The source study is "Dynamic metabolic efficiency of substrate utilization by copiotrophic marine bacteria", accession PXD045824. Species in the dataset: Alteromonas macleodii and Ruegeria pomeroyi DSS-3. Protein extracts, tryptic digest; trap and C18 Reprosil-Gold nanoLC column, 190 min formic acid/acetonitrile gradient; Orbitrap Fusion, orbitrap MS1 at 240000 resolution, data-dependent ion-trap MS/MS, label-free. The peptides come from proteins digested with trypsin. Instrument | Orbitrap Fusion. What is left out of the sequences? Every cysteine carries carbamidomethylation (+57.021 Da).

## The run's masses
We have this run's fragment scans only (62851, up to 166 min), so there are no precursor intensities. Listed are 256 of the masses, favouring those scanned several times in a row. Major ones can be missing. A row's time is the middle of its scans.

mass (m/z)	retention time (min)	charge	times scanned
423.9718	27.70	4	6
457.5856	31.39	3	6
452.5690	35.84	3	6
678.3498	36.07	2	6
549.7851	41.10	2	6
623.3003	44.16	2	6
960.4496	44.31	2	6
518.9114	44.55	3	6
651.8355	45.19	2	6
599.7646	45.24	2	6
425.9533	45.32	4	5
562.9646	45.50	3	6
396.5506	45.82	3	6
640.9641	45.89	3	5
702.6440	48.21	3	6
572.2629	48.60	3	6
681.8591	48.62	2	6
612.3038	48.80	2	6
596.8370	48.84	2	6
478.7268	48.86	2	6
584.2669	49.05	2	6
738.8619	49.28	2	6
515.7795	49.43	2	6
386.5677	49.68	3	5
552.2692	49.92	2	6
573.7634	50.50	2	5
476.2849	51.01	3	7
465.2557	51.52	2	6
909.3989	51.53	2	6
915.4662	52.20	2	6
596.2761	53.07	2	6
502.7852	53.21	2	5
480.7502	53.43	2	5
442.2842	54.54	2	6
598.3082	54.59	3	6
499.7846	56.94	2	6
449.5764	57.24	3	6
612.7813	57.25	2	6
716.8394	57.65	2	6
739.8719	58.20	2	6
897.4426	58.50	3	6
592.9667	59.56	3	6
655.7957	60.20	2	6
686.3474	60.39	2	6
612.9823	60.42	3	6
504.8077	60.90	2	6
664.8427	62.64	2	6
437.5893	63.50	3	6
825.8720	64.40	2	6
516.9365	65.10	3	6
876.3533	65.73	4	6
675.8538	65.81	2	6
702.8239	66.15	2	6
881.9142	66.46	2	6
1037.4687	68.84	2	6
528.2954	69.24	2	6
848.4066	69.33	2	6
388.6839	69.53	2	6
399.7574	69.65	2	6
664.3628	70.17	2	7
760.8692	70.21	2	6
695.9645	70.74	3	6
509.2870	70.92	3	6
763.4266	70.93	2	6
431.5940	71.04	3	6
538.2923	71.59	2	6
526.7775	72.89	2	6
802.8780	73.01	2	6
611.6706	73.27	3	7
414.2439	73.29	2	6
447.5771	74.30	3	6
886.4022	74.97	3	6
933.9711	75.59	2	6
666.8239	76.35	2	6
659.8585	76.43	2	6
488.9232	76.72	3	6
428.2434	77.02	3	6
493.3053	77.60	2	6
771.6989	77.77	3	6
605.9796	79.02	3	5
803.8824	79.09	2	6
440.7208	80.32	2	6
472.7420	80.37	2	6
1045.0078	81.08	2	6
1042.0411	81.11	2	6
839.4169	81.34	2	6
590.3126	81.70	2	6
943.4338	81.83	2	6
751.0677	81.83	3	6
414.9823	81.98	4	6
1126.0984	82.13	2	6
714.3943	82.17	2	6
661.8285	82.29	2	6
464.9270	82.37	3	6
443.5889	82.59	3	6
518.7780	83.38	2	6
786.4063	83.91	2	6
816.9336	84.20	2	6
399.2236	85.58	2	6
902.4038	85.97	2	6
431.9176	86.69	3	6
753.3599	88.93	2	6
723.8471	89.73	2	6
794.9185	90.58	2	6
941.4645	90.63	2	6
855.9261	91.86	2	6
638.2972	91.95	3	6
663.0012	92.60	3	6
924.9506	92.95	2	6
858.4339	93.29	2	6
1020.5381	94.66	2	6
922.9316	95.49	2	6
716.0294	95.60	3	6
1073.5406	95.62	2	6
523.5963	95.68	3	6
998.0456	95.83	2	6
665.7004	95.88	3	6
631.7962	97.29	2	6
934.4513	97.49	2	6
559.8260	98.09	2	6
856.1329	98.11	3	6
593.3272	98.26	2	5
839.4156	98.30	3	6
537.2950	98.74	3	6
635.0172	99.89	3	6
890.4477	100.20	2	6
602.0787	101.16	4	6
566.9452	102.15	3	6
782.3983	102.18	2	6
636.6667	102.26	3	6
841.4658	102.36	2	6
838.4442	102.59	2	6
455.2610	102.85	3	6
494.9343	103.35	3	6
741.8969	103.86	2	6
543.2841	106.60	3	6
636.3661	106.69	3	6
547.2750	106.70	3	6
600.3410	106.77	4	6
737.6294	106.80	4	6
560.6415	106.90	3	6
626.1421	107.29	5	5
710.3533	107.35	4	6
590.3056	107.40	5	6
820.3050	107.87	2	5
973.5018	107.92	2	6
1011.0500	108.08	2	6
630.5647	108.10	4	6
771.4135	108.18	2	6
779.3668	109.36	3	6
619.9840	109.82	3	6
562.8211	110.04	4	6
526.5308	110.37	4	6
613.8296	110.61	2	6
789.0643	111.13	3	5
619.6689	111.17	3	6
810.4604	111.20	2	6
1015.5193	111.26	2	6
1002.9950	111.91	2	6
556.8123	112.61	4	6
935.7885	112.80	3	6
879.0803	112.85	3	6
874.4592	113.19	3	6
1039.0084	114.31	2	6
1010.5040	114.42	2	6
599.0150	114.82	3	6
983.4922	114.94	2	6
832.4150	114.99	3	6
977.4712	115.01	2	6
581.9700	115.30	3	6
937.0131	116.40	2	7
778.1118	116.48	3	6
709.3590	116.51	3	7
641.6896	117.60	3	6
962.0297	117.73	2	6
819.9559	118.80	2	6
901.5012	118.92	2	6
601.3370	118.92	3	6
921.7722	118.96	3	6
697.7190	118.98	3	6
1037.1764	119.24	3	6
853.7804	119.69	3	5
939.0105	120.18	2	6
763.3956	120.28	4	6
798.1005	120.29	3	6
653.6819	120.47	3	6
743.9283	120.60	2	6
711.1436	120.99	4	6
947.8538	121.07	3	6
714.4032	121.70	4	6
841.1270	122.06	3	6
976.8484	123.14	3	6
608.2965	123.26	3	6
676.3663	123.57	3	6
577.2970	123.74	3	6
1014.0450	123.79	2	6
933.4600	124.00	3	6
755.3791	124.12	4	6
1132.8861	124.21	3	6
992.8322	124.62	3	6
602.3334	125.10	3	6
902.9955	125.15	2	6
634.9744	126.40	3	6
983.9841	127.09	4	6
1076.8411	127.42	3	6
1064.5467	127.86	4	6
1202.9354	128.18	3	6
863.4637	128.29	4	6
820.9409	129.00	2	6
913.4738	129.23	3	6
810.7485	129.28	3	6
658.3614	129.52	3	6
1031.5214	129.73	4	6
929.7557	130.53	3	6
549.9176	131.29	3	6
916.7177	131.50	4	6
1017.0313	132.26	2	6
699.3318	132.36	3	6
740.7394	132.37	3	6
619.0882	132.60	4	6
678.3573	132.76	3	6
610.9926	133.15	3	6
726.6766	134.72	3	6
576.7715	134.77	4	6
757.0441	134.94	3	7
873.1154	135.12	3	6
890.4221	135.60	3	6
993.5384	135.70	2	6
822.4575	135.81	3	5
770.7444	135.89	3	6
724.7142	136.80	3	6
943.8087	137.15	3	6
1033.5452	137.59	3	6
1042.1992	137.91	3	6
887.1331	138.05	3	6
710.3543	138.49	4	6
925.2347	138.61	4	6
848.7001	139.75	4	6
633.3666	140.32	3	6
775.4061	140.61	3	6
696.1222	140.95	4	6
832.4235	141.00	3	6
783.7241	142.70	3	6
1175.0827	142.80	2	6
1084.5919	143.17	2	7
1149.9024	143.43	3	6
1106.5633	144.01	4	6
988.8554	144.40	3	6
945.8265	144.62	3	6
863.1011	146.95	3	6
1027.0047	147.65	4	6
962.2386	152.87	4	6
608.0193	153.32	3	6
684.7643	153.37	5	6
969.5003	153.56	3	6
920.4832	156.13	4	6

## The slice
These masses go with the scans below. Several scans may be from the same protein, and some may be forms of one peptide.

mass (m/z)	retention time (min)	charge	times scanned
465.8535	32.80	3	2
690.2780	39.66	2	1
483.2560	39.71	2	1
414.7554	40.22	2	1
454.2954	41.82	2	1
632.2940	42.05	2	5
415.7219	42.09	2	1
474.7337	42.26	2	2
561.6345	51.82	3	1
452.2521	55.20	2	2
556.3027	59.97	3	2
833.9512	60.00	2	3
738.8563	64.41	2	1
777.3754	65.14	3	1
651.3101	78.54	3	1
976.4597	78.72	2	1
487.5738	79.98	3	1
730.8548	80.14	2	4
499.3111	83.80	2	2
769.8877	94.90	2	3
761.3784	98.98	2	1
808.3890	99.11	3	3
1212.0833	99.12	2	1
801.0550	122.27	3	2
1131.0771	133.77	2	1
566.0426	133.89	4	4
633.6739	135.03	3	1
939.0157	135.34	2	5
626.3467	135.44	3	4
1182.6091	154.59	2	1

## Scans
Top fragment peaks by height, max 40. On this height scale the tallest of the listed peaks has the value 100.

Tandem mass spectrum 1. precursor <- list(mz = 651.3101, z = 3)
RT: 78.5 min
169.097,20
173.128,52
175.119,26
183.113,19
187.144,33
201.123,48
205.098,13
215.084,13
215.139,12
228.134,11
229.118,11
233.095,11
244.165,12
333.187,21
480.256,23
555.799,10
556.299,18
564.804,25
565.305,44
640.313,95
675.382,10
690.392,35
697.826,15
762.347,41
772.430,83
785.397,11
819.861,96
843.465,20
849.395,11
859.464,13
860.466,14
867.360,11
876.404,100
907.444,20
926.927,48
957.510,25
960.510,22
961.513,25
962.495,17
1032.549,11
Annotated peaks:
175.119 → y1
333.187 → y3
480.256 → y4
690.392 → y6
907.444 → y8
640.313 → y11^2
697.826 → y12^2
762.347 → y13^2
819.861 → y14^2
876.404 → y15^2
926.927 → y16^2
201.123 → b2
183.113 → b2-H2O
173.128 → a2
187.144 → internal TI-CO
215.139 → internal TI
229.118 → internal ID
First choice: VTIDEDTRDGCPLFTGR (prob. 99%)
Source protein: Phenylalanine--tRNA ligase beta subunit (pheT, Q5LMS3)

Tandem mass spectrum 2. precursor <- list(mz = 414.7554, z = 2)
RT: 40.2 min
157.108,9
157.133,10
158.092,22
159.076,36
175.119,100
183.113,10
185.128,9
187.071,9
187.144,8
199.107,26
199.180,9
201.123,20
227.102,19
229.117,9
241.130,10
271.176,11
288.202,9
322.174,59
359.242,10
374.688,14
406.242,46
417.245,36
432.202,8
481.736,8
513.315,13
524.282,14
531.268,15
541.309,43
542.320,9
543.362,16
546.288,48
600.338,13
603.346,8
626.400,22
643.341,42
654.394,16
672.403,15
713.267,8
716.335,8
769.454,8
Annotated peaks:
175.119 → y1
288.202 → y2
359.242 → y3
543.362 → y5
672.403 → y6
541.309 → b5
654.394 → b6
157.108 → y1-H2O
158.092 → y1-NH3
271.176 → y2-NH3
524.282 → b5-NH3
513.315 → a5
626.400 → a6
406.242 → parent-NH3^2
First choice: REALAIR (prob. 50%) / REALALR (prob. 50%)
I/L variants: identical fragment masses.
Source protein: a variant or close relative of Phenylalanine--tRNA ligase beta subunit (pheT, Q5LMS3)

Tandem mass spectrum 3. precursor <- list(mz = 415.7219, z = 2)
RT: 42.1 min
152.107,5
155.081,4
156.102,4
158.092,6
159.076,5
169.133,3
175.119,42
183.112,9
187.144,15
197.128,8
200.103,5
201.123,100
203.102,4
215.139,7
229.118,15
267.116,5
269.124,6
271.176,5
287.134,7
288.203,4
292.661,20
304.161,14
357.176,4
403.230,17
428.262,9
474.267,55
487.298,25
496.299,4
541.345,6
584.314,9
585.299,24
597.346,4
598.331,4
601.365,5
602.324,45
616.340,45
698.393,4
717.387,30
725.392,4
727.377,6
Annotated peaks:
175.119 → y1
304.161 → y2
403.230 → y3
474.267 → y4
602.324 → y5
229.118 → b2
357.176 → b3
158.092 → y1-NH3
287.134 → y2-NH3
584.314 → y5-H2O
585.299 → y5-NH3
292.661 → y5-H2O^2
201.123 → a2
200.103 → internal QA
First choice: DLQAVER (prob. 99%)
Source protein: Phenylalanine--tRNA ligase beta subunit (pheT, Q5LMS3)

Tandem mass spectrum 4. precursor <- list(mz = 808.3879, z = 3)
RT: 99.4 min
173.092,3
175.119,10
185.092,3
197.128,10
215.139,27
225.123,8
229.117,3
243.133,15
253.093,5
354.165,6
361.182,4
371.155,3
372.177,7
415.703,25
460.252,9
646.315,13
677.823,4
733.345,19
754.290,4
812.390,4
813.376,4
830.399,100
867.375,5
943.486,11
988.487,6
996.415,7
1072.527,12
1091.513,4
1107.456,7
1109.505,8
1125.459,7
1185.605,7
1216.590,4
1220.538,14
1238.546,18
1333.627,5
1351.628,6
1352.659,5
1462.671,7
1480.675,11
Annotated peaks:
175.119 → y1
361.182 → y3
460.252 → y4
646.315 → y6
733.345 → y7
830.399 → y8
415.703 → y8^2
943.486 → y9
1072.527 → y10
1185.605 → y11
243.133 → b2
372.177 → b3
1125.459 → b10
1238.546 → b11
1351.628 → b12
1480.675 → b13
812.390 → y8-H2O
813.376 → y8-NH3
225.123 → b2-H2O
354.165 → b3-H2O
1107.456 → b10-H2O
1220.538 → b11-H2O
1333.627 → b12-H2O
1462.671 → b13-H2O
215.139 → a2
185.092 → internal PS
229.117 → internal EV
253.093 → internal HD
371.155 → internal PSGE
First choice: ELELSDEHDGIIELPSGEVGER (prob. 99%)
Source protein: Phenylalanine--tRNA ligase beta subunit (pheT, Q5LMS3)

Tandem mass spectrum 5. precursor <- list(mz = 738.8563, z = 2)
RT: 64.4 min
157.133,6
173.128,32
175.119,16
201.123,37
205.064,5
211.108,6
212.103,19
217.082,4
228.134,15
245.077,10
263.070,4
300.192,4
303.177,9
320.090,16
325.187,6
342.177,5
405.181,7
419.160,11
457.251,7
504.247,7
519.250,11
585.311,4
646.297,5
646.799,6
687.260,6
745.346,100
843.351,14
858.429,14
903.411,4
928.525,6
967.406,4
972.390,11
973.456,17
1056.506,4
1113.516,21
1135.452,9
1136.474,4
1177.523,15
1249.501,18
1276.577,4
Annotated peaks:
175.119 → y1
303.177 → y2
519.250 → y4
745.346 → y6
858.429 → y7
973.456 → y8
1177.523 → y10
1276.577 → y11
201.123 → b2
300.192 → b3
504.247 → b5
1113.516 → y10-CH4SO
173.128 → a2
205.064 → internal GM[+15.9949]
217.082 → internal ES
263.070 → internal M[+15.9949]D
320.090 → internal GM[+15.9949]D
419.160 → internal VGM[+15.9949]D
First choice: SLVGM[+15.9949]DIPESEQR (prob. 99%)
Source protein: Phenylalanine--tRNA ligase beta subunit (pheT, Q5LMS3)

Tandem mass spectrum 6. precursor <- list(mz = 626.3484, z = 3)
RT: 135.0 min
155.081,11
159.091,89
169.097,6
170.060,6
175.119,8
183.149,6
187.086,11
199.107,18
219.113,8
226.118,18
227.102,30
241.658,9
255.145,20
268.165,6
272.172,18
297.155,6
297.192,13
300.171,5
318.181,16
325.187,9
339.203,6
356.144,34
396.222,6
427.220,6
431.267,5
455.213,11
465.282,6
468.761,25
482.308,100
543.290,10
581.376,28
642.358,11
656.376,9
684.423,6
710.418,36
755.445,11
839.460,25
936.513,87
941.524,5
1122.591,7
Annotated peaks:
175.119 → y1
272.172 → y2
482.308 → y4
241.658 → y4^2
581.376 → y5
710.418 → y6
839.460 → y7
936.513 → y8
468.761 → y8^2
1122.591 → y9
155.081 → b2
226.118 → b3
325.187 → b4
396.222 → b5
543.290 → b6
642.358 → b7
755.445 → b8
941.524 → b9
255.145 → y2-NH3
465.282 → y4-NH3
297.192 → a4
169.097 → internal PA
199.107 → internal PE-CO
219.113 → internal AF
227.102 → internal PE
268.165 → internal PAV
300.171 → internal LW
318.181 → internal VAF
339.203 → internal PAVA
356.144 → internal PEE
431.267 → internal AFVL
455.213 → internal PEEV
159.091 → immonium W
First choice: GPAVAFVLWPEEVPLPR (prob. 99%)
Source protein: Phenylalanine--tRNA ligase beta subunit (pheT, Q5LMS3)

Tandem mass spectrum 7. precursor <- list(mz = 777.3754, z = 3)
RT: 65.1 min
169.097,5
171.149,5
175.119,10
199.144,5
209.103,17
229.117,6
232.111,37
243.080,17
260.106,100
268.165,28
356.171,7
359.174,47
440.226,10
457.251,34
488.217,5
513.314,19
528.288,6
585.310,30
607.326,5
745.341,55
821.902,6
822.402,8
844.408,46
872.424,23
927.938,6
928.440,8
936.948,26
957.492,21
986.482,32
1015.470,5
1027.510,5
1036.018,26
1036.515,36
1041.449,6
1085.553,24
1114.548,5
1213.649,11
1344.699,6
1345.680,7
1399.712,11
Annotated peaks:
175.119 → y1
457.251 → y4
528.288 → y5
585.310 → y6
745.341 → y7
844.408 → y8
957.492 → y9
1085.553 → y10
1213.649 → y11
607.326 → y11^2
1399.712 → y13
821.902 → y15^2
872.424 → y16^2
936.948 → y17^2
986.482 → y18^2
1036.018 → y19^2
260.106 → b2
359.174 → b3
927.938 → y17-H2O^2
1027.510 → y19-NH3^2
928.440 → b17-H2O^2
232.111 → a2
169.097 → internal AP
171.149 → internal VV-CO
199.144 → internal VV
229.117 → internal VE
488.217 → internal CVVE
822.402 → y15^2 iso1
1036.515 → y19^2 iso1
First choice: VCVVETNEGEKQIVCGAPNAR (prob. 99%)
Source protein: Phenylalanine--tRNA ligase beta subunit (pheT, Q5LMS3)

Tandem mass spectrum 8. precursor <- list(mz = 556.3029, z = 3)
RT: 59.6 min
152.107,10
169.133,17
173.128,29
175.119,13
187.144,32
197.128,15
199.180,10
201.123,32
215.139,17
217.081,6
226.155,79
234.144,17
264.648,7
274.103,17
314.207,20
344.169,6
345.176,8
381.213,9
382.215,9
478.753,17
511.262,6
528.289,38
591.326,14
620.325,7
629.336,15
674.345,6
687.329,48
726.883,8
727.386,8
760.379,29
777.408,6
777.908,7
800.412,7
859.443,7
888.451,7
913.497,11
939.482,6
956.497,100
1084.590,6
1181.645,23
Annotated peaks:
175.119 → y1
528.289 → y4
264.648 → y4^2
629.336 → y5
760.379 → y6
859.443 → y7
956.497 → y8
478.753 → y8^2
1084.590 → y9
1181.645 → y10
591.326 → y10^2
726.883 → y13^2
777.408 → y14^2
215.139 → b2
511.262 → y4-NH3
197.128 → b2-H2O
674.345 → b13-NH3^2
187.144 → a2
217.081 → internal TD
226.155 → internal PK
274.103 → internal TDG
727.386 → y13^2 iso1
777.908 → y14^2 iso1
First choice: LTDGVPKPVMTPQQR (prob. 99%)
Source protein: Phenylalanine--tRNA ligase beta subunit (pheT, Q5LMS3)

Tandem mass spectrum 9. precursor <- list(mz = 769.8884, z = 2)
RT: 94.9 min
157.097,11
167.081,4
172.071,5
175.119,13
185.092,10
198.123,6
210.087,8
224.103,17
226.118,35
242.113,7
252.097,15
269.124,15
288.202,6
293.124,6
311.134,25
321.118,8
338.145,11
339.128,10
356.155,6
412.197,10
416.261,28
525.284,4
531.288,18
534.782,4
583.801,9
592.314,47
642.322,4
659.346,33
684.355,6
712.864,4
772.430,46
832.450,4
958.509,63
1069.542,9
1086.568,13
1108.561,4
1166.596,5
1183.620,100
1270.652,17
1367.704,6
Annotated peaks:
175.119 → y1
288.202 → y2
416.261 → y3
531.288 → y4
659.346 → y5
772.430 → y6
958.509 → y7
1086.568 → y8
1183.620 → y9
592.314 → y9^2
1270.652 → y10
1367.704 → y11
684.355 → y11^2
712.864 → y12^2
172.071 → b2
269.124 → b3
356.155 → b4
642.322 → y5-NH3
1069.542 → y8-NH3
534.782 → y8-H2O^2
1166.596 → y9-NH3
583.801 → y9-NH3^2
252.097 → b3-NH3
338.145 → b4-H2O
339.128 → b4-NH3
157.097 → internal PS-CO
167.081 → internal PS-H2O
185.092 → internal PS
198.123 → internal PQ-CO
224.103 → internal GPS-H2O
226.118 → internal PQ
242.113 → internal GPS
412.197 → internal PQW
525.284 → internal PQWL
First choice: NGPSPQWLQDQLR (prob. 99%)
Source protein: Phenylalanine--tRNA ligase beta subunit (pheT, Q5LMS3)

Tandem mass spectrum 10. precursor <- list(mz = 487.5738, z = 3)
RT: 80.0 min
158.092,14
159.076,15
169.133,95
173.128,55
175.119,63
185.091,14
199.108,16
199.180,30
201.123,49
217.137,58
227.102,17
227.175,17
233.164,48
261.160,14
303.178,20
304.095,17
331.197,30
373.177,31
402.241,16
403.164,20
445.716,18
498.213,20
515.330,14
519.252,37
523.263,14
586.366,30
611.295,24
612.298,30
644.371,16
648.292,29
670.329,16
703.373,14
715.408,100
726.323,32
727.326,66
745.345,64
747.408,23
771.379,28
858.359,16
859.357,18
Compared with scan 5, the neutral mass is about 16.00 Da lighter. The peaks in common include that scan's b2, y1, y2, y4 and y6.
Annotated peaks:
175.119 → y1
303.178 → y2
519.252 → y4
648.292 → y5
745.345 → y6
373.177 → y6^2
201.123 → b2
158.092 → y1-NH3
173.128 → a2
304.095 → internal GMD
403.164 → internal VGMD
First choice: SLVGMDIPESEQR (prob. 99%)
Source protein: Phenylalanine--tRNA ligase beta subunit (pheT, Q5LMS3)

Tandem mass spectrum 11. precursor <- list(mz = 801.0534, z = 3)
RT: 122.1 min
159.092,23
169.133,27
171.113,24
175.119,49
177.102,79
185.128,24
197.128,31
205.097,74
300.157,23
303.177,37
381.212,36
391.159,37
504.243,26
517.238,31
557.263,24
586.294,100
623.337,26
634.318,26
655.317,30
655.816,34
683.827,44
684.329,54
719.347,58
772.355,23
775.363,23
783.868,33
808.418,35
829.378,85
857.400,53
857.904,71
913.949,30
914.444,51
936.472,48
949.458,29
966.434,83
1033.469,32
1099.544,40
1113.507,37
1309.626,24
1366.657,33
Annotated peaks:
175.119 → y1
303.177 → y2
586.294 → y5
772.355 → y7
829.378 → y8
966.434 → y9
1113.507 → y10
557.263 → y10^2
1309.626 → y12
655.317 → y12^2
1366.657 → y13
683.827 → y13^2
719.347 → y14^2
783.868 → y15^2
857.400 → y16^2
913.949 → y17^2
949.458 → y18^2
205.097 → b2
391.159 → b4
504.243 → b5
177.102 → a2
169.133 → internal PV-CO
185.128 → internal LA
197.128 → internal PV
300.157 → internal ADL
655.816 → y12^2 iso1
684.329 → y13^2 iso1
857.904 → y16^2 iso1
914.444 → y17^2 iso1
First choice: GFADLALFEAGPVFHGGEPGEQR (prob. 99%)
Source protein: Phenylalanine--tRNA ligase beta subunit (pheT, Q5LMS3)

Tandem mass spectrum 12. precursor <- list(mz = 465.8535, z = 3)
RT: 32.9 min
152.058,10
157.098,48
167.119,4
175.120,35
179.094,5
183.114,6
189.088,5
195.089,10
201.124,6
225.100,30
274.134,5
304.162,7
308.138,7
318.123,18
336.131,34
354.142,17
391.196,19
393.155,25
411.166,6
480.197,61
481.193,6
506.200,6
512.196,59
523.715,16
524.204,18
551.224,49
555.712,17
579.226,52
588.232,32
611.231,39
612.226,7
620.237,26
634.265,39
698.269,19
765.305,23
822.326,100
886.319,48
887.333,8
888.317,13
Annotated peaks:
175.120 → y1
304.162 → y2
391.196 → y3
551.224 → y4
698.269 → y5
886.319 → y7
512.196 → y8^2
555.712 → y9^2
620.237 → y10^2
157.098 → b2
611.231 → b11^2
634.265 → y5-CH4SO
765.305 → y6-CH4SO
822.326 → y7-CH4SO
480.197 → y8-CH4SO^2
523.715 → y9-CH4SO^2
588.232 → y10-CH4SO^2
336.131 → internal ESH-H2O
354.142 → internal ESH
411.166 → internal ESHG
First choice: GVESHGMM[+15.9949]CSER (prob. 95%)
Source protein: Phenylalanine--tRNA ligase beta subunit (pheT, Q5LMS3)

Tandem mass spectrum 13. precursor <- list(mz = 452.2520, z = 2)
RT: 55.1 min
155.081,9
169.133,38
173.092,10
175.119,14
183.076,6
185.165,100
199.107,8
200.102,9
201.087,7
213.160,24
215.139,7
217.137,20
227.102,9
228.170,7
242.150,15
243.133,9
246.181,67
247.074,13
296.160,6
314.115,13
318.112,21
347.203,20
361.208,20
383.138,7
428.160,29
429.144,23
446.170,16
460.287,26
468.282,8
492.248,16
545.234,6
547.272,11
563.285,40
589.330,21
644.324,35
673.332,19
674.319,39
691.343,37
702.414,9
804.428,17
Annotated peaks:
246.181 → y2
361.208 → y3
492.248 → y4
563.285 → y5
691.343 → y6
804.428 → y7
213.160 → b2
228.170 → y2-H2O
673.332 → y6-H2O
674.319 → y6-NH3
185.165 → a2
200.102 → internal QA
242.150 → internal LQ
247.074 → internal MD
318.112 → internal AMD
446.170 → internal QAMD
First choice: VLQAMDVK (prob. 99%)
Source protein: Phenylalanine--tRNA ligase beta subunit (pheT, Q5LMS3)

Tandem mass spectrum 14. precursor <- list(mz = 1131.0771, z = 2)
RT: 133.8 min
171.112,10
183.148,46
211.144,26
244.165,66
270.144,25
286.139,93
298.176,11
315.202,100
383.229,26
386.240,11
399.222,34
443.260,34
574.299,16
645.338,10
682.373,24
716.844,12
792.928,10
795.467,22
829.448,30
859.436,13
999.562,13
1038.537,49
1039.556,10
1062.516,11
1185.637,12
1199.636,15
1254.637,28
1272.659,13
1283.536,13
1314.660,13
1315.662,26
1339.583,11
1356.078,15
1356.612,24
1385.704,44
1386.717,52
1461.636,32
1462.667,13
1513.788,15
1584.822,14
Annotated peaks:
315.202 → y3
386.240 → y4
443.260 → y5
574.299 → y6
645.338 → y7
829.448 → y9
999.562 → y11
1199.636 → y13
1314.660 → y14
1385.704 → y15
1513.788 → y16
1584.822 → y17
792.928 → y17^2
171.112 → b2
286.139 → b3
399.222 → b4
1062.516 → b10
716.844 → b14^2
298.176 → y3-NH3
1386.717 → y15 iso1
First choice: AVDLYDAKADAEAVLAAMGAPAK (prob. 99%)
Source protein: Phenylalanine--tRNA ligase beta subunit (pheT, Q5LMS3)

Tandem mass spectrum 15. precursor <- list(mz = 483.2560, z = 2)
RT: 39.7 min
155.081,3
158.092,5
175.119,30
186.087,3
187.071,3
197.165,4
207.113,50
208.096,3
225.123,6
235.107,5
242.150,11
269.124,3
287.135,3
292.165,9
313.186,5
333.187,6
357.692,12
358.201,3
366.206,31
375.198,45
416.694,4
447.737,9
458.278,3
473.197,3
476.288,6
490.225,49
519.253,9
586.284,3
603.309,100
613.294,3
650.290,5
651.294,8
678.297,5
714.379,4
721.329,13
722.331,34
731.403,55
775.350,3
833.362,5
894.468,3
Annotated peaks:
175.119 → y1
375.198 → y3
490.225 → y4
603.309 → y5
731.403 → y6
366.206 → y6^2
894.468 → y7
447.737 → y7^2
235.107 → b2
476.288 → b4
158.092 → y1-NH3
287.135 → y2-NH3
473.197 → y4-NH3
586.284 → y5-NH3
714.379 → y6-NH3
357.692 → y6-NH3^2
458.278 → b4-H2O
207.113 → a2
187.071 → internal DA
292.165 → internal YK
First choice: AYKLDAER (prob. 99%)
Source protein: Phenylalanine--tRNA ligase beta subunit (pheT, Q5LMS3)
Further peaks fit a co-eluting peptide: LQAMGETGR [z=2] - b2 242.150, b3 313.186, y3 333.187, y5 519.253, y6 650.290, y7 721.329

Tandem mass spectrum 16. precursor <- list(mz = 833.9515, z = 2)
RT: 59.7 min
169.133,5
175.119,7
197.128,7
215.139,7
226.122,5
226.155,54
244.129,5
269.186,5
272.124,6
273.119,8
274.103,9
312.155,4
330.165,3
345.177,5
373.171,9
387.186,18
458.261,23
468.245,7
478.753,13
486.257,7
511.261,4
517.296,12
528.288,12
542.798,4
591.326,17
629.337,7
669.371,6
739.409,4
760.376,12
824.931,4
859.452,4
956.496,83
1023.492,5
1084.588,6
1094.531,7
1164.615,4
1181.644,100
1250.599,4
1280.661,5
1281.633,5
Same neutral mass as scan 8, at another charge and at about the same time. Shared peaks include scan 8's y5, y6, y7, y8, y8^2, y9, y10 and y10^2.
Annotated peaks:
175.119 → y1
528.288 → y4
629.337 → y5
760.376 → y6
859.452 → y7
956.496 → y8
478.753 → y8^2
1084.588 → y9
542.798 → y9^2
1181.644 → y10
591.326 → y10^2
669.371 → y12^2
215.139 → b2
330.165 → b3
387.186 → b4
486.257 → b5
511.261 → y4-NH3
1164.615 → y10-NH3
197.128 → b2-H2O
312.155 → b3-H2O
468.245 → b5-H2O
458.261 → a5
226.155 → internal PK
272.124 → internal DGV
274.103 → internal TDG
373.171 → internal TDGV
First choice: LTDGVPKPVMTPQQR (prob. 99%)
Source protein: Phenylalanine--tRNA ligase beta subunit (pheT, Q5LMS3)

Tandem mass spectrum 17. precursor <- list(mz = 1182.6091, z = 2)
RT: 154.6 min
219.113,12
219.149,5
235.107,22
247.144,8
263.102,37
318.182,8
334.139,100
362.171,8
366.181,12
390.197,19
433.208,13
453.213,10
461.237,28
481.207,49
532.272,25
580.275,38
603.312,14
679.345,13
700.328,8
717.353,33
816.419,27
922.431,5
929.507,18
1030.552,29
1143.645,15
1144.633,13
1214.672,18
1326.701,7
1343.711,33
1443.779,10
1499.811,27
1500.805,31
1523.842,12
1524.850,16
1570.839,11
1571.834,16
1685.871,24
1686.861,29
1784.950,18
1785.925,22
Annotated peaks:
390.197 → y4
461.237 → y5
532.272 → y6
603.312 → y7
717.353 → y8
816.419 → y9
929.507 → y10
1030.552 → y11
1143.645 → y12
1214.672 → y13
1343.711 → y14
1499.811 → y16
1570.839 → y17
1685.871 → y18
1784.950 → y19
263.102 → b2
334.139 → b3
481.207 → b4
580.275 → b5
679.345 → b6
922.431 → b9
700.328 → y8-NH3
1326.701 → y14-NH3
235.107 → a2
453.213 → a4
219.113 → internal FA
219.149 → internal FV-CO
247.144 → internal FV
318.182 → internal AFV
366.181 → internal FAF
1500.805 → y16 iso1
1571.834 → y17 iso1
1686.861 → y18 iso1
First choice: DFAFVVDAGVEALTLVNAAAGADK (prob. 99%)
Source protein: Phenylalanine--tRNA ligase beta subunit (pheT, Q5LMS3)

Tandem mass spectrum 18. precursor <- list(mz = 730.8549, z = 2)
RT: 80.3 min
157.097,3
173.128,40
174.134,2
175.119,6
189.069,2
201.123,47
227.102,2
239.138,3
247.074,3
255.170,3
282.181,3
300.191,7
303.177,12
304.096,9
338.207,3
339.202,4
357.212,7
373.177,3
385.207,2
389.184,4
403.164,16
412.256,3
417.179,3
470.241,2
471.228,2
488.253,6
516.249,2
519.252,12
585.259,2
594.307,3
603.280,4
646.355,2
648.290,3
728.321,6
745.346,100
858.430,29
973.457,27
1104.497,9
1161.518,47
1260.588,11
Same neutral mass as scan 10, in a different charge state and at about the same time. Recurring here: that scan's b2, y1, y2, y4, y5, y6 and y6^2.
Annotated peaks:
175.119 → y1
303.177 → y2
519.252 → y4
648.290 → y5
745.346 → y6
373.177 → y6^2
858.430 → y7
973.457 → y8
1104.497 → y9
1161.518 → y10
1260.588 → y11
201.123 → b2
300.191 → b3
357.212 → b4
488.253 → b5
603.280 → b6
728.321 → y6-NH3
282.181 → b3-H2O
339.202 → b4-H2O
470.241 → b5-H2O
173.128 → a2
157.097 → internal VG
189.069 → internal GM
227.102 → internal PE
247.074 → internal MD
304.096 → internal GMD
403.164 → internal VGMD
417.179 → internal GMDI
174.134 → a2 iso1
First choice: SLVGMDIPESEQR (prob. 99%)
Source protein: Phenylalanine--tRNA ligase beta subunit (pheT, Q5LMS3)

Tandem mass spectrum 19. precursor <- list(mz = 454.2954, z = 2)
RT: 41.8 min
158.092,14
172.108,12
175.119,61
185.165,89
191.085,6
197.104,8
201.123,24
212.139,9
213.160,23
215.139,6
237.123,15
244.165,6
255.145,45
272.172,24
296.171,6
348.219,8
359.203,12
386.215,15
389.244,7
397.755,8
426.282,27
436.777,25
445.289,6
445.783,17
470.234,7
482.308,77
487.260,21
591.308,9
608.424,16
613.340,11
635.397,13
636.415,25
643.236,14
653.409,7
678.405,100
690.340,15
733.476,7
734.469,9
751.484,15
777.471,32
Annotated peaks:
175.119 → y1
272.172 → y2
482.308 → y4
348.219 → y6^2
397.755 → y7^2
213.160 → b2
426.282 → b4
636.415 → b6
733.476 → b7
158.092 → y1-NH3
255.145 → y2-NH3
678.405 → y6-NH3
777.471 → y7-NH3
389.244 → y7-NH3^2
185.165 → a2
608.424 → a6
445.289 → parent-H2O^2
445.783 → parent-NH3^2
First choice: LVGRPLPR (prob. 99%)
Source protein: Phenylalanine--tRNA ligase beta subunit (pheT, Q5LMS3)

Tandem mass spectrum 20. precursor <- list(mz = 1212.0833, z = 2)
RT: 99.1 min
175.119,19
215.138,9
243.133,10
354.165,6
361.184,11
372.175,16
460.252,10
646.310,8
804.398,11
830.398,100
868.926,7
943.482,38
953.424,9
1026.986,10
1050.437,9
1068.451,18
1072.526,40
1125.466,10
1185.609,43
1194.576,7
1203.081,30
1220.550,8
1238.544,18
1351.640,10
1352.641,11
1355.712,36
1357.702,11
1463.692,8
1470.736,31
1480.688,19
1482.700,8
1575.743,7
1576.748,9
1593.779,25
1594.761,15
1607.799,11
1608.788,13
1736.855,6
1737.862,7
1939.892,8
Same neutral mass as scan 4, in a different charge state and at about the same time. Shared peaks include that scan's y1, y3, y4, y6, y8, y9, y10 and y11.
Annotated peaks:
175.119 → y1
361.184 → y3
460.252 → y4
646.310 → y6
830.398 → y8
943.482 → y9
1072.526 → y10
1185.609 → y11
1355.712 → y13
1470.736 → y14
1607.799 → y15
804.398 → y15^2
1736.855 → y16
868.926 → y16^2
243.133 → b2
372.175 → b3
953.424 → b8
1068.451 → b9
1125.466 → b10
1238.544 → b11
1351.640 → b12
1480.688 → b13
1593.779 → b14
354.165 → b3-H2O
1050.437 → b9-H2O
1220.550 → b11-H2O
1575.743 → b14-H2O
215.138 → a2
1203.081 → parent-H2O^2
1352.641 → b12 iso1
1576.748 → b14-H2O iso1
1737.862 → y16 iso1
First choice: ELELSDEHDGIIELPSGEVGER (prob. 99%)
Source protein: Phenylalanine--tRNA ligase beta subunit (pheT, Q5LMS3)

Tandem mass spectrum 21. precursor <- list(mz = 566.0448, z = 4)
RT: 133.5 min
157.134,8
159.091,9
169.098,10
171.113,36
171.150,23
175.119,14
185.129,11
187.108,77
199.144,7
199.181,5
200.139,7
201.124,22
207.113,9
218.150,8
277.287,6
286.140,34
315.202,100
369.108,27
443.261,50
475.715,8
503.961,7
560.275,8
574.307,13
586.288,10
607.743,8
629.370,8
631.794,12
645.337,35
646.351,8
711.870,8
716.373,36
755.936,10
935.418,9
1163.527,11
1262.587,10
The same neutral mass as scan 14, at another charge and at about the same time. Recurring here: that scan's b2, b3, y3, y5, y6 and y7.
Annotated peaks:
218.150 → y2
315.202 → y3
443.261 → y5
574.307 → y6
645.337 → y7
716.373 → y8
171.113 → b2
286.140 → b3
1262.587 → b12
631.794 → b12^2
200.139 → y2-H2O
201.124 → y2-NH3
157.134 → internal LA-CO
169.098 → internal AP
185.129 → internal LA
First choice: AVDLYDAKADAEAVLAAMGAPAK (prob. 90%)
Source protein: Phenylalanine--tRNA ligase beta subunit (pheT, Q5LMS3)

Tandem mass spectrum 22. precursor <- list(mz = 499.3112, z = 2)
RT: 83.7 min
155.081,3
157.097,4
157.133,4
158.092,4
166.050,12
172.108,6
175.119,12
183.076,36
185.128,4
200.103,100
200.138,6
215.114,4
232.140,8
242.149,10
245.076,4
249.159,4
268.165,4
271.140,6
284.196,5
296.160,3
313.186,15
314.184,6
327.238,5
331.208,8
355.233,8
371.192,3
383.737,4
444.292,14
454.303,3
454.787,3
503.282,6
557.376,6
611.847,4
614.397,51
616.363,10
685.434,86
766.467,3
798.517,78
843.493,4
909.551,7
Annotated peaks:
175.119 → y1
232.140 → y2
331.208 → y3
444.292 → y4
557.376 → y5
614.397 → y6
685.434 → y7
798.517 → y8
200.103 → b2
313.186 → b3
158.092 → y1-NH3
215.114 → y2-NH3
314.184 → y3-NH3
909.551 → y9-NH3
183.076 → b2-NH3
296.160 → b3-NH3
172.108 → a2
157.097 → internal VG
157.133 → internal IA-CO
185.128 → internal IA
242.149 → internal QI
284.196 → internal GLL
355.233 → internal IAGL
First choice: AQIAGLLVGR (prob. 99%)
Source protein: Phenylalanine--tRNA ligase beta subunit (pheT, Q5LMS3)

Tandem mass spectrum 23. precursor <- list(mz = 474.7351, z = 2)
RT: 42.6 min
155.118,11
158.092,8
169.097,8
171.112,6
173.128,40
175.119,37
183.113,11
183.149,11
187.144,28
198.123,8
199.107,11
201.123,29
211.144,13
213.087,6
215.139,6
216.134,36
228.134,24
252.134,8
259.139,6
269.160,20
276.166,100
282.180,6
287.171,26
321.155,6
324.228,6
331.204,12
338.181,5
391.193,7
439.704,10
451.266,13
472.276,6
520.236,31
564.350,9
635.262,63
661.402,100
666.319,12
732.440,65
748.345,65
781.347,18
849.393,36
Annotated peaks:
175.119 → y1
276.166 → y2
391.193 → y3
520.236 → y4
635.262 → y5
748.345 → y6
849.393 → y7
201.123 → b2
158.092 → y1-NH3
259.139 → y2-NH3
183.113 → b2-H2O
173.128 → a2
187.144 → internal TI-CO
215.139 → internal TI
First choice: VTIDEDTR (prob. 99%)
Source protein: Phenylalanine--tRNA ligase beta subunit (pheT, Q5LMS3)
Further peaks fit a co-eluting peptide: SKAPIIYR [z=2] - b2 216.134, b3 287.171, y2 338.181, y3 451.266, y4 564.350, y5 661.402, y6 732.440

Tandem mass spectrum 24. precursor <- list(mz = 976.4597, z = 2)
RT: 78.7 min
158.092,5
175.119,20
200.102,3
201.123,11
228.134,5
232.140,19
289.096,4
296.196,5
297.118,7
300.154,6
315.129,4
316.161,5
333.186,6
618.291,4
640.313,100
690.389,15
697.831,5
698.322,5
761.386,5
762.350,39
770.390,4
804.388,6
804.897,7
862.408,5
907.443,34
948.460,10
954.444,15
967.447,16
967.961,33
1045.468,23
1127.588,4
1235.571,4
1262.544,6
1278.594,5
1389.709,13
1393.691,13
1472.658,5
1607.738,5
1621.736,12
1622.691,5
The same neutral mass as scan 1, at another charge and at about the same time. Shared peaks include scan 1's b2, y1, y3, y6, y8, y11^2, y12^2 and y13^2.
Annotated peaks:
175.119 → y1
232.140 → y2
333.186 → y3
690.389 → y6
907.443 → y8
640.313 → y11^2
697.831 → y12^2
762.350 → y13^2
201.123 → b2
1045.468 → b9
1262.544 → b11
1472.658 → b13
158.092 → y1-NH3
316.161 → y3-NH3
296.196 → b3-H2O
967.447 → parent-H2O^2
967.961 → parent-NH3^2
First choice: VTIDEDTRDGCPLFTGR (prob. 99%)
Source protein: Phenylalanine--tRNA ligase beta subunit (pheT, Q5LMS3)

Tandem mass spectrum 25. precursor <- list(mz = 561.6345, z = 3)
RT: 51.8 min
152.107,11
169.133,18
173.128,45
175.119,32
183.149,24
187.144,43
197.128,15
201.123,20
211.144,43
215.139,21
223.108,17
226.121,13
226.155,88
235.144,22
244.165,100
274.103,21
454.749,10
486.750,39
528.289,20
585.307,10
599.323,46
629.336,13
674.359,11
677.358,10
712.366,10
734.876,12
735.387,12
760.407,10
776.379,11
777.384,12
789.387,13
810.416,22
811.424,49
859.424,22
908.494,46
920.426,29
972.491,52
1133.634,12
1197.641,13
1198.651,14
Compared with scan 16, the neutral mass is about 15.99 Da heavier. Shared peaks include scan 16's b2, y1, y4 and y5. Moved by the same mass, divided by the ion's charge: that scan's y6 to 776.379, y8 to 972.491, y8^2 to 486.750, y10 to 1197.641, y10^2 to 599.323.
Annotated peaks:
175.119 → y1
528.289 → y4
629.336 → y5
776.379 → y6
972.491 → y8
486.750 → y8^2
1197.641 → y10
599.323 → y10^2
734.876 → y13^2
215.139 → b2
908.494 → y8-CH4SO
454.749 → y8-CH4SO^2
1133.634 → y10-CH4SO
197.128 → b2-H2O
187.144 → a2
274.103 → internal TDG
1198.651 → y10 iso1
First choice: LTDGVPKPVM[+15.9949]TPQQR (prob. 99%)
Source protein: Phenylalanine--tRNA ligase beta subunit (pheT, Q5LMS3)

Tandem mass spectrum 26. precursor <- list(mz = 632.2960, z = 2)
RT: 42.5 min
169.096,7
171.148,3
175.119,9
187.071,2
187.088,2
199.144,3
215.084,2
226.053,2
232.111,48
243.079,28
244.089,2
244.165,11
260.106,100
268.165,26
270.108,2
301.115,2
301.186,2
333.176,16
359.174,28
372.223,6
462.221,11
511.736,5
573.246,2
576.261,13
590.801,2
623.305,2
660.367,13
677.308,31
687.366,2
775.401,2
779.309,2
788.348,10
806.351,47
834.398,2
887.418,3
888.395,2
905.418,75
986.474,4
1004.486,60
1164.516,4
Against scan 7, this peptide measures about 1066.53 Da lighter. The peaks in common include scan 7's b2 and b3. Moved by the same mass: that scan's y13 to 333.176 (y3 here).
Annotated peaks:
333.176 → y3
462.221 → y4
576.261 → y5
677.308 → y6
806.351 → y7
905.418 → y8
1004.486 → y9
1164.516 → y10
260.106 → b2
359.174 → b3
888.395 → y8-NH3
986.474 → y9-H2O
232.111 → a2
171.148 → internal VV-CO
187.071 → internal EG
199.144 → internal VV
301.115 → internal NEG
First choice: VCVVETNEGEK (prob. 99%)
Source protein: Phenylalanine--tRNA ligase beta subunit (pheT, Q5LMS3)

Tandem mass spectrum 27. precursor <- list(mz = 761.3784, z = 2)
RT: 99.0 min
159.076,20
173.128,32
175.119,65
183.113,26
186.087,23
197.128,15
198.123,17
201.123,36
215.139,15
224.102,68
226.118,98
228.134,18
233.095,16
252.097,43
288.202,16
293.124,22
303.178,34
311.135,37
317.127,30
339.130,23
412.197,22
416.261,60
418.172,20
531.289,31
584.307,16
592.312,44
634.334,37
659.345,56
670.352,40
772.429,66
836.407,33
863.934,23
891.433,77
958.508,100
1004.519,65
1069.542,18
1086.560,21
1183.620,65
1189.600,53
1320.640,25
Relative to scan 9, the neutral mass is about 17.02 Da lighter. Shared peaks include that scan's y3, y4, y5, y6, y7, y8, y9 and y9^2. Shifted by that mass: scan 9's b3 to 252.097, b4 to 339.130.
Annotated peaks:
175.119 → y1
288.202 → y2
416.261 → y3
531.289 → y4
659.345 → y5
772.429 → y6
958.508 → y7
1086.560 → y8
1183.620 → y9
592.312 → y9^2
252.097 → b3
339.130 → b4
1069.542 → y8-NH3
418.172 → b5-H2O
224.102 → a3
311.135 → a4
198.123 → internal PQ-CO
226.118 → internal PQ
412.197 → internal PQW
First choice: N[-17.0265]GPSPQWLQDQLR (prob. 70%)
Source protein: Phenylalanine--tRNA ligase beta subunit (pheT, Q5LMS3), if the peptide is right

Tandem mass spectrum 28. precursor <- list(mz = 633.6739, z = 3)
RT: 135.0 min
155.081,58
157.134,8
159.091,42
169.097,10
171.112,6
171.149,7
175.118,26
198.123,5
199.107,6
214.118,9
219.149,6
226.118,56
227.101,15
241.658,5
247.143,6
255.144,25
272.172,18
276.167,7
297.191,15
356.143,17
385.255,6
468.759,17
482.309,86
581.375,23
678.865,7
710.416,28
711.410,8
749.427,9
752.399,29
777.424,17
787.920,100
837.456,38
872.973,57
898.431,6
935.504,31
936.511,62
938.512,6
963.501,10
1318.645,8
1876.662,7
Annotated peaks: no assignments
First choice: not identified

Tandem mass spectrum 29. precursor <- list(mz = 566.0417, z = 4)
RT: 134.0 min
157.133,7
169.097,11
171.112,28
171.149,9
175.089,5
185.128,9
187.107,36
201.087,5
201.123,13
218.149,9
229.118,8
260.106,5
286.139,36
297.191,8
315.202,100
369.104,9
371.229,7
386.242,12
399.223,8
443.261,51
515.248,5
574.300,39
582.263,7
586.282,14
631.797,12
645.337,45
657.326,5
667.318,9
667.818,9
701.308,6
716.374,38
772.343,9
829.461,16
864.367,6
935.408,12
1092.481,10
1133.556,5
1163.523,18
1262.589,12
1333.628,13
The same neutral mass as scan 14, at another charge and at about the same time. Shared peaks include scan 14's b3, b4, y3, y4, y5, y6, y7 and y9.
Annotated peaks:
218.149 → y2
315.202 → y3
386.242 → y4
443.261 → y5
574.300 → y6
645.337 → y7
716.374 → y8
829.461 → y9
171.112 → b2
286.139 → b3
399.223 → b4
1262.589 → b12
631.797 → b12^2
1333.628 → b13
667.318 → b13^2
201.123 → y2-NH3
297.191 → y3-H2O
371.229 → a4
157.133 → internal LA-CO
169.097 → internal AP
185.128 → internal LA
201.087 → internal AE
229.118 → internal DL
260.106 → internal AMG
667.818 → b13^2 iso1
First choice: AVDLYDAKADAEAVLAAMGAPAK (prob. 99%)
Source protein: Phenylalanine--tRNA ligase beta subunit (pheT, Q5LMS3)

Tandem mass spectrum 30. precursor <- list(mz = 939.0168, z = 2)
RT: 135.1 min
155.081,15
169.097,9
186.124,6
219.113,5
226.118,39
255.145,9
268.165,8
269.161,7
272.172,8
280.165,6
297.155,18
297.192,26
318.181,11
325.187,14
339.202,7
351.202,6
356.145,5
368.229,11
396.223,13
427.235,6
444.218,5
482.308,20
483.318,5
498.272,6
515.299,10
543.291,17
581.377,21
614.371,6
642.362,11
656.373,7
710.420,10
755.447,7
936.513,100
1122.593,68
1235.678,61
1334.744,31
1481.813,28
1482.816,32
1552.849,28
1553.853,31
Same neutral mass as scan 6, at another charge and at about the same time. Shared peaks include that scan's b7, b8, y2, y4, y5, y6, y8 and y9.
Annotated peaks:
272.172 → y2
482.308 → y4
581.377 → y5
710.420 → y6
936.513 → y8
1122.593 → y9
1235.678 → y10
1334.744 → y11
1481.813 → y12
1552.849 → y13
155.081 → b2
226.118 → b3
325.187 → b4
396.223 → b5
543.291 → b6
642.362 → b7
755.447 → b8
255.145 → y2-NH3
368.229 → y3-NH3
297.192 → a4
515.299 → a6
169.097 → internal PA
219.113 → internal AF
268.165 → internal PAV
318.181 → internal VAF
339.202 → internal PAVA
356.145 → internal PEE
1482.816 → y12 iso1
1553.853 → y13 iso1
First choice: GPAVAFVLWPEEVPLPR (prob. 99%)
Source protein: Phenylalanine--tRNA ligase beta subunit (pheT, Q5LMS3)

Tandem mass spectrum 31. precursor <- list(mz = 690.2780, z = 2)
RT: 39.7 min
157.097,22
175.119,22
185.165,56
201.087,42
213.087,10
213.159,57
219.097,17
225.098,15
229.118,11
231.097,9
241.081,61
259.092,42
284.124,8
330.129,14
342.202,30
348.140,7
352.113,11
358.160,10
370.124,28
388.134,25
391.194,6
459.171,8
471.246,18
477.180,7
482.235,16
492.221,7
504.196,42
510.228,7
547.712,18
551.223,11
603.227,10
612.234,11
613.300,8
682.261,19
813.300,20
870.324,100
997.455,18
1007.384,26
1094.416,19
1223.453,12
Compared with scan 12, this peptide measures about 16.00 Da lighter. Shared peaks include scan 12's b2, y1, y3 and y4. Moved by the same mass, divided by the ion's charge: that scan's b11^2 to 603.227, y5 to 682.261, y7 to 870.324, y8^2 to 504.196, y9^2 to 547.712.
Annotated peaks:
175.119 → y1
391.194 → y3
551.223 → y4
682.261 → y5
813.300 → y6
870.324 → y7
1007.384 → y8
504.196 → y8^2
1094.416 → y9
547.712 → y9^2
1223.453 → y10
612.234 → y10^2
157.097 → b2
510.228 → b5
603.227 → b11^2
492.221 → b5-H2O
482.235 → a5
225.098 → internal SH
229.118 → internal VE
First choice: GVESHGMMCSER (prob. 99%)
Source protein: Phenylalanine--tRNA ligase beta subunit (pheT, Q5LMS3)

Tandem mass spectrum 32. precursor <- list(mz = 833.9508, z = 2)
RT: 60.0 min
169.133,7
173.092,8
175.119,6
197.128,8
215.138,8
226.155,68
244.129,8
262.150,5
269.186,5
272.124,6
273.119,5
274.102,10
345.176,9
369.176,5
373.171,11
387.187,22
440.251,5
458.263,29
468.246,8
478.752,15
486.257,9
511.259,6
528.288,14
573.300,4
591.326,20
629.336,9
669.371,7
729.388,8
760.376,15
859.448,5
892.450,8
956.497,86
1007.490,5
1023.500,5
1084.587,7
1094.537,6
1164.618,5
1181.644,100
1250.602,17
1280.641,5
The same neutral mass as scan 8, in a different charge state and at about the same time. The peaks in common include scan 8's y5, y6, y7, y8, y8^2, y9, y10 and y10^2.
Annotated peaks:
175.119 → y1
528.288 → y4
629.336 → y5
760.376 → y6
859.448 → y7
956.497 → y8
478.752 → y8^2
1084.587 → y9
1181.644 → y10
591.326 → y10^2
669.371 → y12^2
215.138 → b2
387.187 → b4
486.257 → b5
511.259 → y4-NH3
1164.618 → y10-NH3
197.128 → b2-H2O
369.176 → b4-H2O
468.246 → b5-H2O
458.263 → a5
226.155 → internal PK
272.124 → internal DGV
274.102 → internal TDG
373.171 → internal TDGV
First choice: LTDGVPKPVMTPQQR (prob. 99%)
Source protein: Phenylalanine--tRNA ligase beta subunit (pheT, Q5LMS3)

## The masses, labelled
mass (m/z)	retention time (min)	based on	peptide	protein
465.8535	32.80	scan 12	GVESHGMM[+15.9949]CSER	pheT
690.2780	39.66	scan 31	GVESHGMMCSER	pheT
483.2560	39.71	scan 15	AYKLDAER	pheT
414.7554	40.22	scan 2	REALAIR (I or L uncertain)	a variant or close relative of pheT
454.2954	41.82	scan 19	LVGRPLPR	pheT
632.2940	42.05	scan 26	VCVVETNEGEK	pheT
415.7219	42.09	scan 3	DLQAVER	pheT
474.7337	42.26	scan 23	VTIDEDTR	pheT
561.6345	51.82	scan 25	LTDGVPKPVM[+15.9949]TPQQR	pheT
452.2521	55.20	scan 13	VLQAMDVK	pheT
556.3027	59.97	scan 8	LTDGVPKPVMTPQQR	pheT
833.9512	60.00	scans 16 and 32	LTDGVPKPVMTPQQR	pheT
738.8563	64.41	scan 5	SLVGM[+15.9949]DIPESEQR	pheT
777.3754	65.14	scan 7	VCVVETNEGEKQIVCGAPNAR	pheT
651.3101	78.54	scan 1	VTIDEDTRDGCPLFTGR	pheT
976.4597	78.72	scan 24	VTIDEDTRDGCPLFTGR	pheT
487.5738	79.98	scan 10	SLVGMDIPESEQR	pheT
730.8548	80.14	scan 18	SLVGMDIPESEQR	pheT
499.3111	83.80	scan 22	AQIAGLLVGR	pheT
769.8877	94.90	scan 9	NGPSPQWLQDQLR	pheT
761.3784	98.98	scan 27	N[-17.0265]GPSPQWLQDQLR (uncertain)	pheT, if the peptide is right
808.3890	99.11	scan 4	ELELSDEHDGIIELPSGEVGER	pheT
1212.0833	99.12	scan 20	ELELSDEHDGIIELPSGEVGER	pheT
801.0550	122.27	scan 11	GFADLALFEAGPVFHGGEPGEQR	pheT
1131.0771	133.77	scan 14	AVDLYDAKADAEAVLAAMGAPAK	pheT
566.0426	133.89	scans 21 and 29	AVDLYDAKADAEAVLAAMGAPAK	pheT
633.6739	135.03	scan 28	unknown	-
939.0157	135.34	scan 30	GPAVAFVLWPEEVPLPR	pheT
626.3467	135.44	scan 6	GPAVAFVLWPEEVPLPR	pheT
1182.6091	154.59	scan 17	DFAFVVDAGVEALTLVNAAAGADK	pheT

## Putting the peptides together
- Scans 1, 2, 3, 4, 5, 6, 7, 8, 9, 10, 11, 12, 13, 14, 15, 16, 17, 18, 19, 20, 21, 22, 23, 24, 25, 26, 29, 30, 31 and 32: 19 peptides of Phenylalanine--tRNA ligase beta subunit (pheT, Q5LMS3) or of its close relatives. Scan 27 may belong here too.